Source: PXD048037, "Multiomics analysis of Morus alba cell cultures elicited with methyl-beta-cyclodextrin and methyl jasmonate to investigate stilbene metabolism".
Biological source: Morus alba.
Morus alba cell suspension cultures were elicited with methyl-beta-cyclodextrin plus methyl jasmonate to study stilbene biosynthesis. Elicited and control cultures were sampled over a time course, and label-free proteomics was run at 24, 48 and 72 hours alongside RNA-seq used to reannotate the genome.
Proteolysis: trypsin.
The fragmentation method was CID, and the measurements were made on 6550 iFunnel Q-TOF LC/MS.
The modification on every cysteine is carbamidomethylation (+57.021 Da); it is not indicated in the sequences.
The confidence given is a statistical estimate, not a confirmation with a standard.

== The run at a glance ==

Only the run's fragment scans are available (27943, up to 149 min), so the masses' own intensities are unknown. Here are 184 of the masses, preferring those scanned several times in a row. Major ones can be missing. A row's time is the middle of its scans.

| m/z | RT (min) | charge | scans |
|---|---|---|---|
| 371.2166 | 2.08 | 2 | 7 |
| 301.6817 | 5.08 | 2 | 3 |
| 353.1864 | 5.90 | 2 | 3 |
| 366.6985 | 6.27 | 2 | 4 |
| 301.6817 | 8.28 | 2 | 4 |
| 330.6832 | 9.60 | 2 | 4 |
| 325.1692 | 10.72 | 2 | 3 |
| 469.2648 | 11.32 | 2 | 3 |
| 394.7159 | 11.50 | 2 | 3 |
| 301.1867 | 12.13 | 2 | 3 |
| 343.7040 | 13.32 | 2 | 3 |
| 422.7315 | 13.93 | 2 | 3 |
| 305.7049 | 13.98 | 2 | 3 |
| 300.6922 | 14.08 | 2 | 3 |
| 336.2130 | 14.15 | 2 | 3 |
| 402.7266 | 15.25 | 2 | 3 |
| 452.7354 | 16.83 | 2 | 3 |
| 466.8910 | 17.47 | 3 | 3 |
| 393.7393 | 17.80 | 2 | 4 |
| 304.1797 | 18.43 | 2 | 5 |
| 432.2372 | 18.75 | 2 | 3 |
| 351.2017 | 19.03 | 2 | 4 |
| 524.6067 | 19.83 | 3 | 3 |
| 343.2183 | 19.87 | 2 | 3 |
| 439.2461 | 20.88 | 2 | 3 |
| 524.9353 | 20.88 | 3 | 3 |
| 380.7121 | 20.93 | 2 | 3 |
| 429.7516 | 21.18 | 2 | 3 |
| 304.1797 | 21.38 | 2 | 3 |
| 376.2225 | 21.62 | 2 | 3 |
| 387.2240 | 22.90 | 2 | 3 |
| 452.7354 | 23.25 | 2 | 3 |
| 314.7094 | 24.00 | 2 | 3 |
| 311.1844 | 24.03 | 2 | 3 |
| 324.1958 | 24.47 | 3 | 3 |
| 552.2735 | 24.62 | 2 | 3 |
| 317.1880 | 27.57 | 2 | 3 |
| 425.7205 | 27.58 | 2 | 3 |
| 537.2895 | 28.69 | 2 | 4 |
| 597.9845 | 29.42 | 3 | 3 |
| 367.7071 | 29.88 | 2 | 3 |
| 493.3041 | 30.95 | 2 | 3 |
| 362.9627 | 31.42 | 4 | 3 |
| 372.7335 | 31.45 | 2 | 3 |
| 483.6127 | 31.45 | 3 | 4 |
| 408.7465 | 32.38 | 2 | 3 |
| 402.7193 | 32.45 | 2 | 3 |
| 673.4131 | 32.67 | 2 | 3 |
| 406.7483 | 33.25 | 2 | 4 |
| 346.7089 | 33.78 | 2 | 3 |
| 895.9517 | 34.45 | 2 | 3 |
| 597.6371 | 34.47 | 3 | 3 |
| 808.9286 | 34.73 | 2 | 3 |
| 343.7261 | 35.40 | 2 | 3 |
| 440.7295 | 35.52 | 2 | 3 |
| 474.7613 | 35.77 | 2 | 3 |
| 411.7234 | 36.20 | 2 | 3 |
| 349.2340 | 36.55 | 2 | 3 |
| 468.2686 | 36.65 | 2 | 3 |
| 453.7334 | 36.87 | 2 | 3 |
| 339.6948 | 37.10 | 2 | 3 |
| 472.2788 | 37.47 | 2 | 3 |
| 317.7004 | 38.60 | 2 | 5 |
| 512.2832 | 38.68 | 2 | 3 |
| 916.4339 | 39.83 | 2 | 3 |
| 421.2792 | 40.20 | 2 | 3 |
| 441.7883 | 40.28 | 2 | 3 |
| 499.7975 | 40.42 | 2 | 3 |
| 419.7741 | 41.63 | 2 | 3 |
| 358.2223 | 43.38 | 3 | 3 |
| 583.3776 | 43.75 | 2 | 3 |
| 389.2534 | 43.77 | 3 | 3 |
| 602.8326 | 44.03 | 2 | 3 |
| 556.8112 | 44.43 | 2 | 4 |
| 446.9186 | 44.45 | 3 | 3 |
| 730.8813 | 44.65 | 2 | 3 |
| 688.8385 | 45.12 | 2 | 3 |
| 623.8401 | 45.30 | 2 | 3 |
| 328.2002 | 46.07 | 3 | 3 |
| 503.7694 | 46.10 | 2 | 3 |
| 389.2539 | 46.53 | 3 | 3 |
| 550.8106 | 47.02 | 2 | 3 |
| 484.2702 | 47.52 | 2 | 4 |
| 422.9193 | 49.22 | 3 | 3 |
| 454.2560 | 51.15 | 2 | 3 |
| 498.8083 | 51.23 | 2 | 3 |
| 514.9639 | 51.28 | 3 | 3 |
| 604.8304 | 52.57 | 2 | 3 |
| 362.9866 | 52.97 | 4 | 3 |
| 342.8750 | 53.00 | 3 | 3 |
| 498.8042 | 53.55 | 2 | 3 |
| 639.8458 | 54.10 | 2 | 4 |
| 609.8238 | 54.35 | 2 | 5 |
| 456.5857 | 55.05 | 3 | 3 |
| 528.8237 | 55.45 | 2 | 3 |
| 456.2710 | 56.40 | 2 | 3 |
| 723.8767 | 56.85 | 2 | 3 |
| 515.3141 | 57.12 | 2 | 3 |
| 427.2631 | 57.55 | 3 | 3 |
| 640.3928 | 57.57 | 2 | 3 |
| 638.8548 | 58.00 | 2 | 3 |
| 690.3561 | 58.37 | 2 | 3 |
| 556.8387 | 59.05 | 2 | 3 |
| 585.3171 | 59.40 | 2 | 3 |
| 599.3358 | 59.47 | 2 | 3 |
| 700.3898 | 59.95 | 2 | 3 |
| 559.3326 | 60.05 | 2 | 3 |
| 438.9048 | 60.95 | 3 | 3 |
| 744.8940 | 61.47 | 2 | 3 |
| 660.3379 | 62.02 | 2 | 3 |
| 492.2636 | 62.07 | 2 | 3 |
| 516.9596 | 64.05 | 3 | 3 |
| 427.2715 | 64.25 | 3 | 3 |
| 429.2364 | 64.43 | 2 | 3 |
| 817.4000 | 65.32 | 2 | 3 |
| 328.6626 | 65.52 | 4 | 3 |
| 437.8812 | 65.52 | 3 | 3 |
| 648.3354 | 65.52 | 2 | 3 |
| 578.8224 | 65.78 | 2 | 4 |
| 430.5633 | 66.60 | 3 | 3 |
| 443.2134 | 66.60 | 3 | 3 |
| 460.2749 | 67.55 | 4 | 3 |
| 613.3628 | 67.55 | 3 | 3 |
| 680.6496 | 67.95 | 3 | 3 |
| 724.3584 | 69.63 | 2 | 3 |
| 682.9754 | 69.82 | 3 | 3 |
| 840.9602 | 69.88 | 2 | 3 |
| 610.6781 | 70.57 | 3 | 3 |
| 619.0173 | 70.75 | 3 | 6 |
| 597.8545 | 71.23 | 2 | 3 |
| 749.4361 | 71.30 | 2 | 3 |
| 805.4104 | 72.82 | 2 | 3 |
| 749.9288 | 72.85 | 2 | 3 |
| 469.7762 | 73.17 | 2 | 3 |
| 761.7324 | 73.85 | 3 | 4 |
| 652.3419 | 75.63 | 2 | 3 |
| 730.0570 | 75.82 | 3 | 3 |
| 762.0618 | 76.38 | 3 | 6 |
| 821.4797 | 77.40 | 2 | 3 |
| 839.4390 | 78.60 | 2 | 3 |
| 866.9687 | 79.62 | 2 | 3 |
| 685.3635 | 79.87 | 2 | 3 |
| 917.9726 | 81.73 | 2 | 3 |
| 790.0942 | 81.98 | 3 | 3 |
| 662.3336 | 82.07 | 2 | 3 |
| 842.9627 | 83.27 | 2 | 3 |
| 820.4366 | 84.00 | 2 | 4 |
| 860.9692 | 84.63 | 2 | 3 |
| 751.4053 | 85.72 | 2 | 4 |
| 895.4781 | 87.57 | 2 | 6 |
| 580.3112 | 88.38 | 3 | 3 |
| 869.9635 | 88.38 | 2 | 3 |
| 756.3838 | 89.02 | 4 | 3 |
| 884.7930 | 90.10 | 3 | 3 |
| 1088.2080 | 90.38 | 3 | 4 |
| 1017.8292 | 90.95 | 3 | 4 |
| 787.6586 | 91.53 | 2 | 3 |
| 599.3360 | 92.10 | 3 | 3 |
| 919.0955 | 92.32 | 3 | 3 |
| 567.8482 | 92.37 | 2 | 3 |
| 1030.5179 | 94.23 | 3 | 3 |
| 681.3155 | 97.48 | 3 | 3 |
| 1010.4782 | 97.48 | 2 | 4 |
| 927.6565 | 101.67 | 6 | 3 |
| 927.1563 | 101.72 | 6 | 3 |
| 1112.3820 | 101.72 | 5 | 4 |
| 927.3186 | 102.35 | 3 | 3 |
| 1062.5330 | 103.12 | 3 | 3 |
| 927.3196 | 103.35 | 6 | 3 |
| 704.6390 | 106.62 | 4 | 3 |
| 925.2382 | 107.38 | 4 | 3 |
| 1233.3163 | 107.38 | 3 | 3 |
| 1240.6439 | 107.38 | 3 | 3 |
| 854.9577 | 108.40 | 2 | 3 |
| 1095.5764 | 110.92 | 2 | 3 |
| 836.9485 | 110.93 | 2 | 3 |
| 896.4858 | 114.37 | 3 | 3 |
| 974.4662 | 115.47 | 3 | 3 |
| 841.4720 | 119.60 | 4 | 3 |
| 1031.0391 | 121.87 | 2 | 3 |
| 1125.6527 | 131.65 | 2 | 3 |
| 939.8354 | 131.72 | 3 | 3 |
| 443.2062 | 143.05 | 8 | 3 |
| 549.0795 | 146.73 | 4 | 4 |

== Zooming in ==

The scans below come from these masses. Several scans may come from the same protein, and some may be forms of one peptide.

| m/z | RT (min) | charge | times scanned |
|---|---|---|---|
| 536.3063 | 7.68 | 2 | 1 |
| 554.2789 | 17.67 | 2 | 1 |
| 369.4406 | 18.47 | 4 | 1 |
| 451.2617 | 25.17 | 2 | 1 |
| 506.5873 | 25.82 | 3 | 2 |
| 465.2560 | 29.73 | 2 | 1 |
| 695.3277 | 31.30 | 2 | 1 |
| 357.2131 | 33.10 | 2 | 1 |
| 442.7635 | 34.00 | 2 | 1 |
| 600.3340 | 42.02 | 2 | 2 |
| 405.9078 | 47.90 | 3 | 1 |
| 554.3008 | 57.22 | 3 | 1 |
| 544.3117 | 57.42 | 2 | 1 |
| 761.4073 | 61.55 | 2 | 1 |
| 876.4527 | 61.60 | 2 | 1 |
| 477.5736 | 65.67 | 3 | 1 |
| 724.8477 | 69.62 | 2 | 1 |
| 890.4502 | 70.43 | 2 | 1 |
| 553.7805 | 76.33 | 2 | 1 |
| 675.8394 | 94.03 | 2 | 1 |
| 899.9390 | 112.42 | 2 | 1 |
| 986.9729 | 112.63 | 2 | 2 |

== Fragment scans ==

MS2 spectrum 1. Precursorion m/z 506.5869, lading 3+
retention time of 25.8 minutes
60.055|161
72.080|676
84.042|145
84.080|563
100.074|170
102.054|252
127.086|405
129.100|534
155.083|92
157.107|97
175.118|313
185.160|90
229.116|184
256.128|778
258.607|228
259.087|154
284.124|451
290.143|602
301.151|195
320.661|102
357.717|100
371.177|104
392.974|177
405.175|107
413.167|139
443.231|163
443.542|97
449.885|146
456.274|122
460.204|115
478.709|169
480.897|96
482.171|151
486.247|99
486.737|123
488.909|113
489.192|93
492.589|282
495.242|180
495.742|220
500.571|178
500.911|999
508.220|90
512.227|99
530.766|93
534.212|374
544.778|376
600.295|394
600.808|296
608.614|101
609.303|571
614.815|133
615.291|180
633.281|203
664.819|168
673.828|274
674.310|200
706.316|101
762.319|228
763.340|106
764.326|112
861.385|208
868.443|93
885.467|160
Ions assigned:
y1 +R: 175.118
y2 +D: 290.143
y3 +D: 405.175
y4 +E: 534.212
y5 +V: 633.281
y6 +E: 762.319
y7 +V: 861.385
y8²⁺ +K: 495.242
y9²⁺ +V: 544.778
y10²⁺ +E: 609.303
y11²⁺ +E: 673.828
b2 +K[Carbamyl]E: 301.151
b7: 885.467
b7²⁺: 443.231
b10²⁺ +VED: 614.815
y1-H2O: 157.107
y4-H2O²⁺: 258.607
y8-H2O²⁺: 486.247
y8-NH3²⁺: 486.737
y10-H2O²⁺: 600.295
y11-H2O²⁺: 664.819
b2-NH3: 284.124
b3-NH3: 413.167
b4-NH3: 512.227
b4-H2O²⁺: 256.128
b5-NH3²⁺: 320.661
b7-NH3: 868.443
parent-H2O³⁺: 500.571
parent-NH3³⁺: 500.911
EV internal: 229.116
Imm-V: 72.080
Imm-K-NH3: 84.080
Imm-E: 102.054
y8²⁺ M+1: 495.742
Match: K[Carbamyl]EEVKVEVEDDR - 0.85
From: SHSP domain-containing protein (L484_006026, W9QE87, Morus notabilis)

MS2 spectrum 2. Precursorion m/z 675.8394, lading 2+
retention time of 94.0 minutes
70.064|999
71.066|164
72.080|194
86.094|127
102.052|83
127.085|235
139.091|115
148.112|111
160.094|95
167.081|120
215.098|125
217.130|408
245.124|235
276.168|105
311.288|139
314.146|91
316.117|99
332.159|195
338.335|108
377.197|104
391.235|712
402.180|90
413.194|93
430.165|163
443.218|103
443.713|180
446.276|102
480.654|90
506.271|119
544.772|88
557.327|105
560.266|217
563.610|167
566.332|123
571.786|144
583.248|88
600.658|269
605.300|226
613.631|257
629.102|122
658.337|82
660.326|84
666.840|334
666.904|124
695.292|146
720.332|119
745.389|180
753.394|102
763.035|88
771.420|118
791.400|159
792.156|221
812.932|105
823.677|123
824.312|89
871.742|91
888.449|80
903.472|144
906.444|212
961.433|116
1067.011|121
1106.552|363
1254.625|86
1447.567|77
Ions assigned:
y3 +PFK: 391.235
y4 +D: 506.271
y6 +VW: 791.400
y7 +D: 906.444
y9 +SL: 1106.552
b2 +PF: 245.124
b3 +S: 332.159
b5 +LD: 560.266
y2-H2O: 276.168
y9-H2O²⁺: 544.772
b3-H2O: 314.146
a2: 217.130
parent-H2O²⁺: 666.840
Imm-P: 70.064
Imm-V: 72.080
Imm-L/I: 86.094
Imm-P M+1: 71.066
Match: PFSLDVWDPFK - 0.99
From: SHSP domain-containing protein (L484_006026, W9QE87, Morus notabilis)

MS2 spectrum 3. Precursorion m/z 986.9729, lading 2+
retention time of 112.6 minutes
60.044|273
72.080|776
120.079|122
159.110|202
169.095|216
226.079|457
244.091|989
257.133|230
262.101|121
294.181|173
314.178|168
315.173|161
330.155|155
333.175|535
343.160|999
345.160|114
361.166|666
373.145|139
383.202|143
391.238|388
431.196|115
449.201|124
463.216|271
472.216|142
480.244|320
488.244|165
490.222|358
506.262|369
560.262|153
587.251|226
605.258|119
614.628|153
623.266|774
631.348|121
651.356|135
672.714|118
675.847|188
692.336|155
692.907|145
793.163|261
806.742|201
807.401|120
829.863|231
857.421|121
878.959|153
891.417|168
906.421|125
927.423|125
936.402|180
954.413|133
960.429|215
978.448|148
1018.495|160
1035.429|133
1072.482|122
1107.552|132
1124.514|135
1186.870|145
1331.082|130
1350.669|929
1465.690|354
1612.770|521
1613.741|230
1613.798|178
Compared with scan 2, this peptide measures about 622.27 Da heavier. The peaks in common include scan 2's y3 and y4. Moved by the same mass: that scan's b3 to 954.413 (b9 here).
Ions assigned:
y2 +FK: 294.181
y3 +P: 391.238
y4 +D: 506.262
y5 +W: 692.336
y7 +DV: 906.421
y11: 1350.669
y11²⁺: 675.847
y12 +D: 1465.690
y13 +F: 1612.770
b3 +SSS: 262.101
b4 +V: 361.166
b6 +FD: 623.266
b9 +PFS: 954.413
y4-H2O: 488.244
y15-NH3²⁺: 891.417
b3-H2O: 244.091
b4-H2O: 343.160
b5-H2O: 490.222
b6-H2O: 605.258
b9-H2O: 936.402
a1: 60.044
a4: 333.175
parent-NH3²⁺: 978.448
SVFD internal: 449.201
FSLD internal: 463.216
Imm-V: 72.080
Imm-F: 120.079
Match: SSSVFDPFSLDVWDPFK - 0.99
From: SHSP domain-containing protein (L484_006026, W9QE87, Morus notabilis)

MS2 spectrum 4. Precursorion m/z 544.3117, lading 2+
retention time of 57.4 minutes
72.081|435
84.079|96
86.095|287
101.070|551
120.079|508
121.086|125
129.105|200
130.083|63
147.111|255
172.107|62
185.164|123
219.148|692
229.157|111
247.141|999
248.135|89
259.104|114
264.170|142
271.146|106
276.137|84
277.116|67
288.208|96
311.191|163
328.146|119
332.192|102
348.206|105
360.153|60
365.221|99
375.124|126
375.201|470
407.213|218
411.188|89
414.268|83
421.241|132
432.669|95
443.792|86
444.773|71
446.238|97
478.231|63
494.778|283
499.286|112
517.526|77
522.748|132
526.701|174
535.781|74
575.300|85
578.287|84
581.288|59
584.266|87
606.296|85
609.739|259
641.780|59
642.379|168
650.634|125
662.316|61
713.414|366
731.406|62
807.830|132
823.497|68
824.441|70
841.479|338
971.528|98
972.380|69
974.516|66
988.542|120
Ions assigned:
y1 +K: 147.111
y4 +PGL: 414.268
y6 +DL: 642.379
y7 +A: 713.414
y8 +Q: 841.479
y8²⁺: 421.241
y9 +F: 988.542
y9²⁺: 494.778
b2 +VF: 247.141
b3 +Q: 375.201
b4 +A: 446.238
y7-H2O²⁺: 348.206
y8-NH3: 824.441
y9-NH3: 971.528
a2: 219.148
Imm-V: 72.081
Imm-L/I: 86.095
Imm-Q: 101.070
Imm-F: 120.079
Match: VFQADLPGLK - 0.99
From: SHSP domain-containing protein (L484_006026, W9QE87, Morus notabilis)

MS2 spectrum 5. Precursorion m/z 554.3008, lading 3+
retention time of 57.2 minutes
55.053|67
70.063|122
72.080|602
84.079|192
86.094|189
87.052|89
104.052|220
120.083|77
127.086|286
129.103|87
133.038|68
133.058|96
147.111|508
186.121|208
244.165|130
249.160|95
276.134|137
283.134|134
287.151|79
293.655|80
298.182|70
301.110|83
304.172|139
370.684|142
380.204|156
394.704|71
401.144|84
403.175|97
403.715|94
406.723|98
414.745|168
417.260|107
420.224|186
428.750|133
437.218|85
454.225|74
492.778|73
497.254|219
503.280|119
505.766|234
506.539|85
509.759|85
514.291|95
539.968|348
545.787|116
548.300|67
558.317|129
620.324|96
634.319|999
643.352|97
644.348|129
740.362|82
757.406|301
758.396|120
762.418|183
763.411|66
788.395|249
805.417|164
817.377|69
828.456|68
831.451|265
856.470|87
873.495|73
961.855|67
Ions assigned:
y1 +K: 147.111
y4 +DQI: 503.280
y5 +M: 634.319
y6 +K[Carbamyl]: 805.417
y8²⁺ +NV: 509.759
b2 +FR: 304.172
b3 +L: 417.260
b5 +PE: 643.352
b6 +N: 757.406
b7 +V: 856.470
b8²⁺ +K[Carbamyl]: 514.291
y1-H2O: 129.103
y3-NH3²⁺: 186.121
y6-NH3: 788.395
y6-NH3²⁺: 394.704
b2-NH3: 287.151
b6-NH3: 740.362
b6-NH3²⁺: 370.684
b7-NH3²⁺: 420.224
b8-NH3²⁺: 505.766
parent-H2O³⁺: 548.300
LPEN internal: 454.225
Imm-P: 70.063
Imm-V: 72.080
Imm-K-NH3: 84.079
Imm-L/I: 86.094
Imm-M: 104.052
Imm-F: 120.083
Match: FRLPENVK[Carbamyl]MDQIK - 0.90
From: SHSP domain-containing protein (L484_006026, W9QE87, Morus notabilis)

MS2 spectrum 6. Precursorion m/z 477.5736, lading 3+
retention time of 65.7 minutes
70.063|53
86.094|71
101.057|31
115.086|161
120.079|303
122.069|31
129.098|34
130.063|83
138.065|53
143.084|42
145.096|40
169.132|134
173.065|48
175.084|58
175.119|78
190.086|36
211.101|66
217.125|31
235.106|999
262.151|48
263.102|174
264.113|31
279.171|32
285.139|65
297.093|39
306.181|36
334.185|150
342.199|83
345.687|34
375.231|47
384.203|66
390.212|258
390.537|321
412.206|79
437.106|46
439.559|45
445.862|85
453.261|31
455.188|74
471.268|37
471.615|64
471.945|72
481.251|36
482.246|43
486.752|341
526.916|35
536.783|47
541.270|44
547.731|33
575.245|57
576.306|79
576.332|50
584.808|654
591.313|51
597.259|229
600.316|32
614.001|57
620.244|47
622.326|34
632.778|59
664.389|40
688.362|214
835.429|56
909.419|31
Ions assigned:
y1 +R: 175.119
y2 +S: 262.151
y3 +L: 375.231
y5 +SE: 591.313
y6 +P: 688.362
y7 +F: 835.429
y8²⁺ +H: 486.752
y10²⁺ +PV: 584.808
b2 +DF: 263.102
b8-H2O: 909.419
a2: 235.106
PVH internal: 334.185
VHF internal: 384.203
FPVH internal: 481.251
Imm-L/I: 86.094
Imm-F: 120.079
Match: DFPVHFPSELSR - 0.99
From: a variant or close relative of SHSP domain-containing protein (L484_006026, W9QE87, Morus notabilis)

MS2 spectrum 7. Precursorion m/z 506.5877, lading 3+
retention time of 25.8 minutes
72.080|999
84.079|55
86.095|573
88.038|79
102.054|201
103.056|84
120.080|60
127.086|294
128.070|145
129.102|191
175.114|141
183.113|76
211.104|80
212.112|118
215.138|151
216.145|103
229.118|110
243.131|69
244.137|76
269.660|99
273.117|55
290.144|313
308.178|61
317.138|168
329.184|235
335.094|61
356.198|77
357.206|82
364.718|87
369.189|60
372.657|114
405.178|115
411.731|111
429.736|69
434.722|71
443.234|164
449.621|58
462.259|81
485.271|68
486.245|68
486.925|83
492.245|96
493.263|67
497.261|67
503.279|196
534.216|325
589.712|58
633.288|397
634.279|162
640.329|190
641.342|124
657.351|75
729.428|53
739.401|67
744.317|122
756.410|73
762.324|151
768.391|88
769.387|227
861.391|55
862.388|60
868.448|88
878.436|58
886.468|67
The same precursor as scan 1 and at about the same time. A modification may sit on another residue here, which would move the fragments between the two sites. Recurring here: that scan's b7²⁺, y2, y3, y4, y5, y6 and y7.
Ions assigned:
y2 +DR: 290.144
y3 +D: 405.178
y4 +E: 534.216
y5 +V: 633.288
y6 +E: 762.324
y7 +V: 861.391
b5: 657.351
b5²⁺: 329.184
b7²⁺ +VE: 443.234
y2-NH3: 273.117
y6-H2O: 744.317
y6-H2O²⁺: 372.657
b5-NH3: 640.329
b6-NH3: 739.401
b7-NH3: 868.448
b7-NH3²⁺: 434.722
EV internal: 229.118
Imm-V: 72.080
Imm-K-NH3: 84.079
Imm-D: 88.038
Imm-E: 102.054
y7 M+1: 862.388
Match: KEEVK[Carbamyl]VEVEDDR - 0.90
From: SHSP domain-containing protein (L484_006026, W9QE87, Morus notabilis)

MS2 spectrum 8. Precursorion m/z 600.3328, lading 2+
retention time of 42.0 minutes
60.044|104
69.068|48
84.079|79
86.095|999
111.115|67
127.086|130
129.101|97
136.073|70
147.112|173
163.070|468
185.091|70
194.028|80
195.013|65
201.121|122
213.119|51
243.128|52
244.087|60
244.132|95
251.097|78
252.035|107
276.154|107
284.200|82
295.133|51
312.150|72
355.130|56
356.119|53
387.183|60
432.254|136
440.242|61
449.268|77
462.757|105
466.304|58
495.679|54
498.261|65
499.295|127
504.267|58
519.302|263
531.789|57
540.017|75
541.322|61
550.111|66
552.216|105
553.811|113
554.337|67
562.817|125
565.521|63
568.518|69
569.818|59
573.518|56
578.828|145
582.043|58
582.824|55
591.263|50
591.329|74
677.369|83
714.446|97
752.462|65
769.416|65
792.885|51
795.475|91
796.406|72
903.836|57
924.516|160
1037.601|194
Ions assigned:
y2 +SG: 163.070
y3 +I: 276.154
b4: 440.242
b7 +K[Carbamyl]AI: 795.475
b8 +E: 924.516
b8²⁺: 462.757
b9 +I: 1037.601
b9²⁺: 519.302
b10²⁺ +S: 562.817
y4-H2O: 387.183
b10-H2O²⁺: 553.811
parent-H2O²⁺: 591.329
IS internal: 201.121
Imm-S: 60.044
Imm-K-NH3: 84.079
Imm-L/I: 86.095
Match: KPDVK[Carbamyl]AIEISG - 0.85
From: SHSP domain-containing protein (L484_006026, W9QE87, Morus notabilis)

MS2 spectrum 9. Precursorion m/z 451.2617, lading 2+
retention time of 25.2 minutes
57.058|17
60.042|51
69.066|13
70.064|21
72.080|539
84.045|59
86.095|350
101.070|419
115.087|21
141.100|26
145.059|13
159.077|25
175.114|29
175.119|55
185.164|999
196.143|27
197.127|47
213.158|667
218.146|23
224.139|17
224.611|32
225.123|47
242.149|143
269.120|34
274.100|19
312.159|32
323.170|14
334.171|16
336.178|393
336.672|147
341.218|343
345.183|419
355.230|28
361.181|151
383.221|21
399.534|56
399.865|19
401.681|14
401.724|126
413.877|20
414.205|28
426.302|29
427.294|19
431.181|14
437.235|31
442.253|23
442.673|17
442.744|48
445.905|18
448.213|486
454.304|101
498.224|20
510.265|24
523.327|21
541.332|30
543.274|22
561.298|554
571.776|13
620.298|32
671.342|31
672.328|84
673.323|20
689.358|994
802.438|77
Ions assigned:
y1 +R: 175.119
y3 +GE: 361.181
y4 +S: 448.213
y4²⁺: 224.611
y5 +I: 561.298
y6 +Q: 689.358
y6²⁺: 345.183
y7 +L: 802.438
y7²⁺: 401.724
b2 +VL: 213.158
b3 +Q: 341.218
b4 +I: 454.304
b5 +S: 541.332
y4-NH3: 431.181
y6-H2O: 671.342
y6-NH3: 672.328
y6-H2O²⁺: 336.178
y6-NH3²⁺: 336.672
b5-H2O: 523.327
a2: 185.164
parent-H2O²⁺: 442.253
parent-NH3²⁺: 442.744
SG internal: 145.059
LQ internal: 242.149
Imm-V: 72.080
Imm-E-H2O: 84.045
Imm-L/I: 86.095
Imm-Q: 101.070
Match: VLQISGER - 0.99
From: SHSP domain-containing protein (L484_006026, W9QE87, Morus notabilis)

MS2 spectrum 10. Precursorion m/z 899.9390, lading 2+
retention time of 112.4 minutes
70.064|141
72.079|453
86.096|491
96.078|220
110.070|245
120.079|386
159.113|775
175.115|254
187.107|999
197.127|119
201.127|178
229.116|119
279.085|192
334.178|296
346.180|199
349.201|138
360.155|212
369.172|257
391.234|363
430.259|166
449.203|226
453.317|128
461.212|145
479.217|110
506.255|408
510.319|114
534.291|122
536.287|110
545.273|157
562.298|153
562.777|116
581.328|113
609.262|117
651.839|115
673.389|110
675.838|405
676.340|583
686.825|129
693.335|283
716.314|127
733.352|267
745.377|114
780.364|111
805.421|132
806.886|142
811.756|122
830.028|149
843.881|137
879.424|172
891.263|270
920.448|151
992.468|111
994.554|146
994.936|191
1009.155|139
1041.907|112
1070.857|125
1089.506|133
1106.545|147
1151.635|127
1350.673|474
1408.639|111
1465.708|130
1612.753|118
Against scan 3, this peptide measures about 174.07 Da lighter. Shared peaks include that scan's y3, y4, y11, y11²⁺, y12 and y13. Shifted by that mass: that scan's b6 to 449.203 (b4 here).
Ions assigned:
y3 +PFK: 391.234
y4 +D: 506.255
y9: 1106.545
y11 +PF: 1350.673
y11²⁺: 675.838
y12 +D: 1465.708
y12²⁺: 733.352
y13 +F: 1612.753
y13²⁺: 806.886
b2 +SV: 187.107
b3 +F: 334.178
b4 +D: 449.203
b7 +PFS: 780.364
b12: 1408.639
y9-NH3²⁺: 545.273
a2: 159.113
LD internal: 229.116
FDP internal: 360.155
Imm-P: 70.064
Imm-V: 72.079
Imm-L/I: 86.096
Imm-F: 120.079
y11²⁺ M+1: 676.340
Match: SVFDPFSLDVWDPFK - 0.99
From: SHSP domain-containing protein (L484_006026, W9QE87, Morus notabilis)

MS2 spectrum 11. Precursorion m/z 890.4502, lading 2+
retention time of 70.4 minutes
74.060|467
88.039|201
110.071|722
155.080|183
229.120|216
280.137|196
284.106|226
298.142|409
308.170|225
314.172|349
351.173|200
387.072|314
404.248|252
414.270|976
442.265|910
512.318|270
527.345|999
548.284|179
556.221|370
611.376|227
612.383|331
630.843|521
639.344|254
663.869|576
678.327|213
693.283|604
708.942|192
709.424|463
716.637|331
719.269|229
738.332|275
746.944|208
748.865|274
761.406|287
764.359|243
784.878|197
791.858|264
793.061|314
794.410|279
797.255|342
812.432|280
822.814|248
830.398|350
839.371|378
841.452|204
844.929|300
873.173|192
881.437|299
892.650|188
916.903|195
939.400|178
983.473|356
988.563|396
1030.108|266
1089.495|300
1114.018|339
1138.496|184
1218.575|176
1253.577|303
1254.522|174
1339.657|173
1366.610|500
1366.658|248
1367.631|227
Ions assigned:
y4: 414.270
y5 +L: 527.345
y9: 988.563
y14²⁺: 761.406
b5: 556.221
b6 +H: 693.283
b10: 1138.496
b12 +DL: 1366.610
y12-H2O²⁺: 639.344
parent-H2O²⁺: 881.437
AHV internal: 308.170
Imm-T: 74.060
Imm-D: 88.039
Imm-H: 110.071
Match: [Formyl]-ETPEAHVFQADLPGLK - 0.30
From: SHSP domain-containing protein (L484_006026, W9QE87, Morus notabilis), if the peptide is right

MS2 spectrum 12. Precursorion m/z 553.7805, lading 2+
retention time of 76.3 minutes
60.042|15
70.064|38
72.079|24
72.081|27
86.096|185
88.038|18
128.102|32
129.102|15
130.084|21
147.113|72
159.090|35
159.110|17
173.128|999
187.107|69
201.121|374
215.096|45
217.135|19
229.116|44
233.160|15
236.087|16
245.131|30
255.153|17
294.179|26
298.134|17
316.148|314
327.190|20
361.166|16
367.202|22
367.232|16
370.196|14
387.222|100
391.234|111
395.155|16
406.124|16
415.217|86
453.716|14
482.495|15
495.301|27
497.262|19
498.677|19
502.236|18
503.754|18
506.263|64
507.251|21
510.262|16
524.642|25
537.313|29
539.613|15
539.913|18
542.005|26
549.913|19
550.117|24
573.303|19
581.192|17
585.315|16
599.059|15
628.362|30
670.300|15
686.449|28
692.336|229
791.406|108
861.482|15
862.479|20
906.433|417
Against scan 2, the neutral mass is about 244.12 Da lighter. Recurring here: that scan's y3, y4, y6 and y7. Shifted by that mass: scan 2's b5 to 316.148 (b3 here).
Ions assigned:
y1 +K: 147.113
y2 +F: 294.179
y3 +P: 391.234
y4 +D: 506.263
y5 +W: 692.336
y6 +V: 791.406
y7 +D: 906.433
y7²⁺: 453.716
y8²⁺ +L: 510.262
b2 +SL: 201.121
b3 +D: 316.148
b4 +V: 415.217
y1-H2O: 129.102
y1-NH3: 130.084
a2: 173.128
a4: 387.222
LD internal: 229.116
Imm-P: 70.064
Imm-V: 72.081
Imm-L/I: 86.096
Imm-D: 88.038
Imm-W: 159.090
Match: SLDVWDPFK - 0.99
From: SHSP domain-containing protein (L484_006026, W9QE87, Morus notabilis)

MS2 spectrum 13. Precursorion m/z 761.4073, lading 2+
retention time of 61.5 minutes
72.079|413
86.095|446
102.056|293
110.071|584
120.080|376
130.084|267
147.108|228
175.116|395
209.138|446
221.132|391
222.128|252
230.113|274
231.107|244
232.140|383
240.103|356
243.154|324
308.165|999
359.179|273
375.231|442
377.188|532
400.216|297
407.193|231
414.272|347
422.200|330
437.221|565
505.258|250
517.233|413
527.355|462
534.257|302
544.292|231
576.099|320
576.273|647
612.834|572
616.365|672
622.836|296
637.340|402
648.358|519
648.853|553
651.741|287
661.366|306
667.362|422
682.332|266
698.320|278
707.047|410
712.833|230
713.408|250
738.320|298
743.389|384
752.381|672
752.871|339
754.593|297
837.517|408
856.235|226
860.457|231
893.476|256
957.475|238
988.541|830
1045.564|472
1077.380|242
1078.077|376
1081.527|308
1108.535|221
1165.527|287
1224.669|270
Compared with scan 4, the neutral mass is about 434.19 Da heavier. Recurring here: scan 4's y4, y7 and y9.
Ions assigned:
y4: 414.272
y5 +L: 527.355
y7 +AD: 713.408
y9 +FQ: 988.541
y11 +HV: 1224.669
y11²⁺: 612.834
y12²⁺ +A: 648.358
b5: 534.257
b10: 1108.535
y1-NH3: 130.084
Imm-V: 72.079
Imm-L/I: 86.095
Imm-H: 110.071
Imm-F: 120.080
Match: PEAHVFQADLPGLK - 0.75
From: SHSP domain-containing protein (L484_006026, W9QE87, Morus notabilis), if the peptide is right

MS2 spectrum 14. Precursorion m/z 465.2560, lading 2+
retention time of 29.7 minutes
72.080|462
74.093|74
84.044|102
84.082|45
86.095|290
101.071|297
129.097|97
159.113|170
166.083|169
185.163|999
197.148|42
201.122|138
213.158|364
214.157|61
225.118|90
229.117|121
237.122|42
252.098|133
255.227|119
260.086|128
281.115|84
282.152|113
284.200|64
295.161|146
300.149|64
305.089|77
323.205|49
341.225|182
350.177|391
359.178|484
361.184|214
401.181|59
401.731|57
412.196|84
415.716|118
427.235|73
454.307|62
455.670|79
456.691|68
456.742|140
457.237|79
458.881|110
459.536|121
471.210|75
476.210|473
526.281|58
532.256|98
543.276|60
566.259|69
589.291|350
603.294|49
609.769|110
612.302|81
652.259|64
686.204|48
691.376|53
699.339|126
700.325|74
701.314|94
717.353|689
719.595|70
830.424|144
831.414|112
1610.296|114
Compared with scan 9, this peptide measures about 27.99 Da heavier. Shared peaks include that scan's b2, b3, b4 and y3. Moved by the same mass, divided by the ion's charge: scan 9's y4 to 476.210, y5 to 589.291, y6 to 717.353, y6²⁺ to 359.178, y7 to 830.424.
Ions assigned:
y3 +GER: 361.184
y4 +S[Formyl]: 476.210
y5 +I: 589.291
y6 +Q: 717.353
y6²⁺: 359.178
y7 +L: 830.424
y7²⁺: 415.716
b2 +VL: 213.158
b3 +Q: 341.225
b4 +I: 454.307
y6-H2O: 699.339
y6-NH3: 700.325
y6-H2O²⁺: 350.177
b3-H2O: 323.205
a2: 185.163
parent-NH3²⁺: 456.742
IS[Formyl]-CO internal: 201.122
IS[Formyl] internal: 229.117
Imm-V: 72.080
Imm-E-H2O: 84.044
Imm-L/I: 86.095
Imm-Q: 101.071
Match: VLQIS[Formyl]GER - 0.90
From: SHSP domain-containing protein (L484_006026, W9QE87, Morus notabilis)

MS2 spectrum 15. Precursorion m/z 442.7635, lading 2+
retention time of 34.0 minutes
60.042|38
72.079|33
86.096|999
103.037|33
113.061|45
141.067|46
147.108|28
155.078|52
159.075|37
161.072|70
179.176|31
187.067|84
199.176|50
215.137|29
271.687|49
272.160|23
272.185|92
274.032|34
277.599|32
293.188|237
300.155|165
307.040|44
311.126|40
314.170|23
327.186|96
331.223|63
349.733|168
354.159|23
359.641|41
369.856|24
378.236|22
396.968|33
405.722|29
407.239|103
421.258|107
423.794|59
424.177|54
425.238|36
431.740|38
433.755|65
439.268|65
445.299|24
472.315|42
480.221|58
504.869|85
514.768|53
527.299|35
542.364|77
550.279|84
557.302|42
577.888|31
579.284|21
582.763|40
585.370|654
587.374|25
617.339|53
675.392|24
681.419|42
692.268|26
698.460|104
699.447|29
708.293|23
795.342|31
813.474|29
Ions assigned: none made
Match: no reliable match

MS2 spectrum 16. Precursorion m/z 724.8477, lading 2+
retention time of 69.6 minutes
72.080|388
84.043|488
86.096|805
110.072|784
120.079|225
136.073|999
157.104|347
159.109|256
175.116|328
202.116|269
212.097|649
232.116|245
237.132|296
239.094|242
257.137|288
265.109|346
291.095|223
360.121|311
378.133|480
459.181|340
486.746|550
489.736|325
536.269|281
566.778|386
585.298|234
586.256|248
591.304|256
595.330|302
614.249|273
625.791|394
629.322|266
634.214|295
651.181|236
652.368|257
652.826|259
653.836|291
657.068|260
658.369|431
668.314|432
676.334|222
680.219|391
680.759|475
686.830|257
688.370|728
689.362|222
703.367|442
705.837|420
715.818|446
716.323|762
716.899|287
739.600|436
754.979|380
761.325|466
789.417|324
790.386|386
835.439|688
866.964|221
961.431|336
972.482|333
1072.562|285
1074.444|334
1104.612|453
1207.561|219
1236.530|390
Ions assigned:
y1 +R: 175.116
y5: 591.304
y6 +P: 688.370
y7 +F: 835.439
y8 +H: 972.482
y8²⁺: 486.746
y9²⁺ +V: 536.269
b2 +[Formyl]-DF: 291.095
b3 +S: 378.133
b5 +VH: 614.249
b6 +F: 761.325
b9 +PSE: 1074.444
b3-H2O: 360.121
b4-H2O: 459.181
a5: 586.256
parent-NH3²⁺: 716.323
Imm-V: 72.080
Imm-E-H2O: 84.043
Imm-L/I: 86.096
Imm-H: 110.072
Imm-F: 120.079
Match: [Formyl]-DFSVHFPSELSR - 0.80
From: SHSP domain-containing protein (L484_006026, W9QE87, Morus notabilis), if the peptide is right

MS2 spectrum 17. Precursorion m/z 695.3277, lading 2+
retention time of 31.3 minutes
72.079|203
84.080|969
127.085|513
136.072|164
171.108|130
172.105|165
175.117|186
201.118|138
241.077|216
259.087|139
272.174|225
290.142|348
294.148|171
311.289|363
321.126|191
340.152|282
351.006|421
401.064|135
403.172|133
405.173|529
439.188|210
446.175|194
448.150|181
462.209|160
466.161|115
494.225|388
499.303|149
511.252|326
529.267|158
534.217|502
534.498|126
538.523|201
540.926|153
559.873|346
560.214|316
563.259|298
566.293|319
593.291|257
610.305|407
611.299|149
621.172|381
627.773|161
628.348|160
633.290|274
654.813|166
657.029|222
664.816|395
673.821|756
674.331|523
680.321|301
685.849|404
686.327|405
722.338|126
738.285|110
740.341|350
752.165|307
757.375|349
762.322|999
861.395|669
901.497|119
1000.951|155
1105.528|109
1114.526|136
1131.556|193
Compared with scan 1, the neutral mass is about 128.10 Da lighter. The peaks in common include that scan's y1, y2, y3, y4, y5, y6 and y7. Moved by the same mass: that scan's b7 to 757.375 (b6 here).
Ions assigned:
y1 +R: 175.117
y2 +D: 290.142
y3 +D: 405.173
y4 +E: 534.217
y5 +V: 633.290
y6 +E: 762.322
y7 +V: 861.395
y9 +VK[Carbamyl]: 1131.556
y9²⁺: 566.293
b2 +EE: 259.087
b4 +VK[Carbamyl]: 529.267
b6 +VE: 757.375
y9-NH3: 1114.526
b2-H2O: 241.077
b3-H2O: 340.152
b4-H2O: 511.252
b5-NH3: 611.299
b6-NH3: 740.341
parent-H2O²⁺: 686.327
Imm-V: 72.079
Match: EEVK[Carbamyl]VEVEDDR - 0.90
From: SHSP domain-containing protein (L484_006026, W9QE87, Morus notabilis)

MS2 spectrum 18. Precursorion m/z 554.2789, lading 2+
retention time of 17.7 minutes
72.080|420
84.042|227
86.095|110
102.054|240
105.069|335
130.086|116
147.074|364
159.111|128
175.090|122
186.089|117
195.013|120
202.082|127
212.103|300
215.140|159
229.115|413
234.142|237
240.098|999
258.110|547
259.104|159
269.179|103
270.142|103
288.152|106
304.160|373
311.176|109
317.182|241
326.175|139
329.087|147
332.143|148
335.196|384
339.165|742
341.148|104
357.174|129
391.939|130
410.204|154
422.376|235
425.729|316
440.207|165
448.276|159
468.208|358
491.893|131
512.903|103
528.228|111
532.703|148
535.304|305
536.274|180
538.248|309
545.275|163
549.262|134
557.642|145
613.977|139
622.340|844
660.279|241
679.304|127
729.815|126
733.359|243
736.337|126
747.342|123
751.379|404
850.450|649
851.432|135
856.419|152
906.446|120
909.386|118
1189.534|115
Ions assigned:
y2 +SK: 234.142
y3 +T: 335.196
y4 +L: 448.276
y5 +S: 535.304
y6 +S: 622.340
y7 +E: 751.379
y8 +V: 850.450
y8²⁺: 425.729
b2 +EQ: 258.110
b3 +V: 357.174
b6 +ESS: 660.279
y1-NH3: 130.086
y3-H2O: 317.182
y7-H2O: 733.359
b2-H2O: 240.098
b3-H2O: 339.165
b4-H2O: 468.208
b8-H2O: 856.419
a1: 102.054
parent-H2O²⁺: 545.275
LT internal: 215.140
SSL-H2O internal: 270.142
SSL internal: 288.152
Imm-V: 72.080
Imm-L/I: 86.095
Match: EQVESSLTSK - 0.99
From: BolA-like protein 2 (L484_012189, W9RJ29, Morus notabilis)

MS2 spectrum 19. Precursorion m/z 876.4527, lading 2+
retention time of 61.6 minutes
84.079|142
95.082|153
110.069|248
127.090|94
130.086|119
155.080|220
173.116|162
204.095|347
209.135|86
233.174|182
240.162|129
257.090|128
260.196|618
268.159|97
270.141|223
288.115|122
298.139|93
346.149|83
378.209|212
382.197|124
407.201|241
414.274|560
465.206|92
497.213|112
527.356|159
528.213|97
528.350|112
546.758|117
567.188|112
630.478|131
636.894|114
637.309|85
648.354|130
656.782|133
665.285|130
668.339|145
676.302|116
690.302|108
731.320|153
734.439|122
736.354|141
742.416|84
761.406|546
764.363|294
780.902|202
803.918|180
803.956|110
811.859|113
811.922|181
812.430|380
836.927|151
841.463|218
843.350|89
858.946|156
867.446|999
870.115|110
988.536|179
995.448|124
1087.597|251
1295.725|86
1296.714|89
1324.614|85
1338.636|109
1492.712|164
Compared with scan 4, this peptide measures about 664.28 Da heavier. Recurring here: that scan's y4, y8 and y9.
Ions assigned:
y2 +LK: 260.196
y4 +PG: 414.274
y5 +L: 527.356
y8 +QAD: 841.463
y9 +F: 988.536
y10 +V: 1087.597
y12 +AH: 1295.725
y12²⁺: 648.354
y14²⁺ +PE: 761.406
y15²⁺ +T: 811.922
b6: 665.285
b7 +V: 764.363
b12: 1338.636
b14 +PG: 1492.712
y1-NH3: 130.086
b10-H2O²⁺: 546.758
parent-H2O²⁺: 867.446
PG internal: 155.080
PEA internal: 298.139
Imm-H: 110.069
Match: ETPEAHVFQADLPGLK - 0.99
From: SHSP domain-containing protein (L484_006026, W9QE87, Morus notabilis)

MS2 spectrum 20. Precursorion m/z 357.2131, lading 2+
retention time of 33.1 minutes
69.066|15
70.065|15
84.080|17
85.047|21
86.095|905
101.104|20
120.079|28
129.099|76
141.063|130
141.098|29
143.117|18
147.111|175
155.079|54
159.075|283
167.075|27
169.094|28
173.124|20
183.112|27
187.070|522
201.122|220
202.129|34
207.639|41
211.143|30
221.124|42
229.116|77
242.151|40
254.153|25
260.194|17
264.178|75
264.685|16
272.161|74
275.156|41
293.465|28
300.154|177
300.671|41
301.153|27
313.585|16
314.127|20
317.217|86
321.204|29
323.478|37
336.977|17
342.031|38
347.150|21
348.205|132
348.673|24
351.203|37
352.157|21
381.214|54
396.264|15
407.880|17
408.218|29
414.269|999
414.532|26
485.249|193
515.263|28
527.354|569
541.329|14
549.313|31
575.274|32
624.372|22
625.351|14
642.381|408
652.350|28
Compared with scan 4, this peptide measures about 374.20 Da lighter. The peaks in common include scan 4's y1, y4 and y6.
Ions assigned:
y1 +K: 147.111
y2 +L: 260.194
y3 +G: 317.217
y4 +P: 414.269
y4²⁺: 207.639
y5 +L: 527.354
y5²⁺: 264.178
y6 +D: 642.381
b2 +AD: 187.070
b3 +L: 300.154
y6-H2O: 624.372
y6-NH3: 625.351
a2: 159.075
a3: 272.161
parent-H2O²⁺: 348.205
PG internal: 155.079
DL-CO internal: 201.122
LP internal: 211.143
DL internal: 229.116
Imm-P: 70.065
Imm-K-NH3: 84.080
Imm-L/I: 86.095
Match: ADLPGLK - 0.98
From: SHSP domain-containing protein (L484_006026, W9QE87, Morus notabilis)

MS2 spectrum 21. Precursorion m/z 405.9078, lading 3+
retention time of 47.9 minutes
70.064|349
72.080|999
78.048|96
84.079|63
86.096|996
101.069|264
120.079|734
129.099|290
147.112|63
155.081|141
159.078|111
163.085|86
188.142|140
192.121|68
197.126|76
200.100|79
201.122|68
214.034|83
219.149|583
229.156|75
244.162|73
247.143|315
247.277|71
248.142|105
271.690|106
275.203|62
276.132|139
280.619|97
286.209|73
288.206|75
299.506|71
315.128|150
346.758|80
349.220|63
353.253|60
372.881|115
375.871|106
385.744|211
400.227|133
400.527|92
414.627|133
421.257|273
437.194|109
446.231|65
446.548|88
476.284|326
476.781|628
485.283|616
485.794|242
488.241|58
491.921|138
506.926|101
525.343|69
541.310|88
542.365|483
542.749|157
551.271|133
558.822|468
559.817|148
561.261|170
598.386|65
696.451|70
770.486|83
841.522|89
Relative to scan 4, this peptide measures about 128.09 Da heavier. The peaks in common include scan 4's b2, b4 and y1. Shifted by that mass, divided by the ion's charge: that scan's y4 to 542.365 (y5 here), y6 to 770.486 (y7 here), y7 to 841.522 (y8 here), y8²⁺ to 485.283 (y9²⁺ here), y9²⁺ to 558.822 (y10²⁺ here).
Ions assigned:
y1 +K: 147.112
y2 +K: 275.203
y5 +PGL: 542.365
y5²⁺: 271.690
y7 +DL: 770.486
y7²⁺: 385.744
y8 +A: 841.522
y8²⁺: 421.257
y9²⁺ +Q: 485.283
y10²⁺ +F: 558.822
y10³⁺: 372.881
b2 +VF: 247.143
b4 +QA: 446.231
b5 +D: 561.261
y5-NH3: 525.343
y9-H2O²⁺: 476.284
y9-NH3²⁺: 476.781
a2: 219.149
parent-NH3³⁺: 400.227
PG internal: 155.081
QA internal: 200.100
FQ internal: 276.132
QAD internal: 315.128
Imm-P: 70.064
Imm-V: 72.080
Imm-L/I: 86.096
Imm-Q: 101.069
Imm-F: 120.079
Match: VFQADLPGLKK - 0.99
From: SHSP domain-containing protein (L484_006026, W9QE87, Morus notabilis)

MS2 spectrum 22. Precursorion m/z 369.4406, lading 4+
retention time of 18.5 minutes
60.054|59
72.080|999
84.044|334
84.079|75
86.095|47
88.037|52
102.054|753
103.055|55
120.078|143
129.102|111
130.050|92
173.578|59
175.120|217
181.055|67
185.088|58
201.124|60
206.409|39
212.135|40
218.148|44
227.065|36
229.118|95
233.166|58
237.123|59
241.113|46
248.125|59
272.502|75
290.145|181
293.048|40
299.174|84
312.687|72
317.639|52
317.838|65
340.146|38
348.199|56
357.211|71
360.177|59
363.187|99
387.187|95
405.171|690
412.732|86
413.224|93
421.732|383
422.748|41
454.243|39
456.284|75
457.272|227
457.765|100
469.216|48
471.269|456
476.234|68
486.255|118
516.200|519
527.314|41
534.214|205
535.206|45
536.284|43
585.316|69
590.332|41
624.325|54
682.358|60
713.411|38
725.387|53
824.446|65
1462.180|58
Compared with scan 1, the neutral mass is about 43.01 Da lighter. Shared peaks include scan 1's y1, y2, y3 and y4. Shifted by that mass, divided by the ion's charge: scan 1's b7²⁺ to 421.732.
Ions assigned:
y1 +R: 175.120
y2 +D: 290.145
y3 +D: 405.171
y4 +E: 534.214
b3 +KEE: 387.187
b4 +V: 486.255
b6 +KV: 713.411
b6²⁺: 357.211
b7²⁺ +E: 421.732
b8²⁺ +V: 471.269
y4-H2O: 516.200
b7-H2O: 824.446
b7-H2O²⁺: 412.732
b7-NH3²⁺: 413.224
EV-CO internal: 201.124
EV internal: 229.118
EVKV internal: 456.284
Imm-V: 72.080
Imm-E-H2O: 84.044
Imm-K-NH3: 84.079
Imm-E: 102.054
Match: KEEVKVEVEDDR - 0.99
From: SHSP domain-containing protein (L484_006026, W9QE87, Morus notabilis)

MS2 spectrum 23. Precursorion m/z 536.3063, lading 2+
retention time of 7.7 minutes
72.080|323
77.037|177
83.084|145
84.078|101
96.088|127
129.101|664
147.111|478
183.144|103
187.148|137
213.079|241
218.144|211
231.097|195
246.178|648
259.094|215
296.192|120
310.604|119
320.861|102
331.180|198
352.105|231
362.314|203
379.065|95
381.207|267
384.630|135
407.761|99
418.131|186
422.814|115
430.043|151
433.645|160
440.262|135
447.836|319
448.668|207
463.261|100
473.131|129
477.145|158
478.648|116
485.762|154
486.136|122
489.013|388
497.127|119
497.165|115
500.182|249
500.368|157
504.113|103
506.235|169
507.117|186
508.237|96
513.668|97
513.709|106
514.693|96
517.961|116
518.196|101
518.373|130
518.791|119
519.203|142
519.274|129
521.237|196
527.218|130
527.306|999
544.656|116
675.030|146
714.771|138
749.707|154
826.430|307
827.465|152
Ions assigned:
y1 +K: 147.111
y2 +V: 246.178
b2 +EE: 259.094
b7: 826.430
b8²⁺ +V: 463.261
y1-H2O: 129.101
a2: 231.097
parent-H2O²⁺: 527.306
Imm-V: 72.080
Match: EEVKKPDVK - 0.75
From: SHSP domain-containing protein (L484_006026, W9QE87, Morus notabilis), if the peptide is right

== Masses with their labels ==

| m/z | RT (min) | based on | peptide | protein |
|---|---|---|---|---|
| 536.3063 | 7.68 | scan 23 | EEVKKPDVK (uncertain) | SHSP domain-containing protein (W9QE87), if the peptide is right |
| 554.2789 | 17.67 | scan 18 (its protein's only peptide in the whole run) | EQVESSLTSK | BolA-like protein 2 (W9RJ29) (rests on one peptide) |
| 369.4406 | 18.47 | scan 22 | KEEVKVEVEDDR | SHSP domain-containing protein (W9QE87) |
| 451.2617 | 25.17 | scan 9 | VLQISGER | SHSP domain-containing protein (W9QE87) |
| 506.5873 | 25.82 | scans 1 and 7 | KEEVK[Carbamyl]VEVEDDR | SHSP domain-containing protein (W9QE87) |
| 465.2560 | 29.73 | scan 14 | VLQIS[Formyl]GER | SHSP domain-containing protein (W9QE87) |
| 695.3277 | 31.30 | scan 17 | EEVK[Carbamyl]VEVEDDR | SHSP domain-containing protein (W9QE87) |
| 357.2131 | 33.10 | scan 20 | ADLPGLK | SHSP domain-containing protein (W9QE87) |
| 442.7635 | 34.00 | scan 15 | unknown | - |
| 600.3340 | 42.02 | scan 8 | KPDVK[Carbamyl]AIEISG | SHSP domain-containing protein (W9QE87) |
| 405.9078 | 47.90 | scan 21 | VFQADLPGLKK | SHSP domain-containing protein (W9QE87) |
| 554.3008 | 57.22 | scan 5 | FRLPENVK[Carbamyl]MDQIK | SHSP domain-containing protein (W9QE87) |
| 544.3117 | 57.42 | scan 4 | VFQADLPGLK | SHSP domain-containing protein (W9QE87) |
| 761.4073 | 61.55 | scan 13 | PEAHVFQADLPGLK (uncertain) | SHSP domain-containing protein (W9QE87), if the peptide is right |
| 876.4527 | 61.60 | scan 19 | ETPEAHVFQADLPGLK | SHSP domain-containing protein (W9QE87) |
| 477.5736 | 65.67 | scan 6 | DFPVHFPSELSR | a variant or close relative of SHSP domain-containing protein (W9QE87) |
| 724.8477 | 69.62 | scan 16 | [Formyl]-DFSVHFPSELSR (uncertain) | SHSP domain-containing protein (W9QE87), if the peptide is right |
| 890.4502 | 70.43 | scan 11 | [Formyl]-ETPEAHVFQADLPGLK (only a guess) | SHSP domain-containing protein (W9QE87), if the peptide is right |
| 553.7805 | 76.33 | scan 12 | SLDVWDPFK | SHSP domain-containing protein (W9QE87) |
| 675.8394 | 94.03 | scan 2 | PFSLDVWDPFK | SHSP domain-containing protein (W9QE87) |
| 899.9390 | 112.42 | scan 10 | SVFDPFSLDVWDPFK | SHSP domain-containing protein (W9QE87) |
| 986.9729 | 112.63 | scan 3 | SSSVFDPFSLDVWDPFK | SHSP domain-containing protein (W9QE87) |

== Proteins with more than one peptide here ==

- Scans 1, 2, 3, 4, 5, 6, 7, 8, 9, 10, 12, 14, 17, 19, 20, 21 and 22: 14 peptides of SHSP domain-containing protein (L484_006026, W9QE87, Morus notabilis) or of its close relatives. Scans 11, 13, 16 and 23 may belong here too.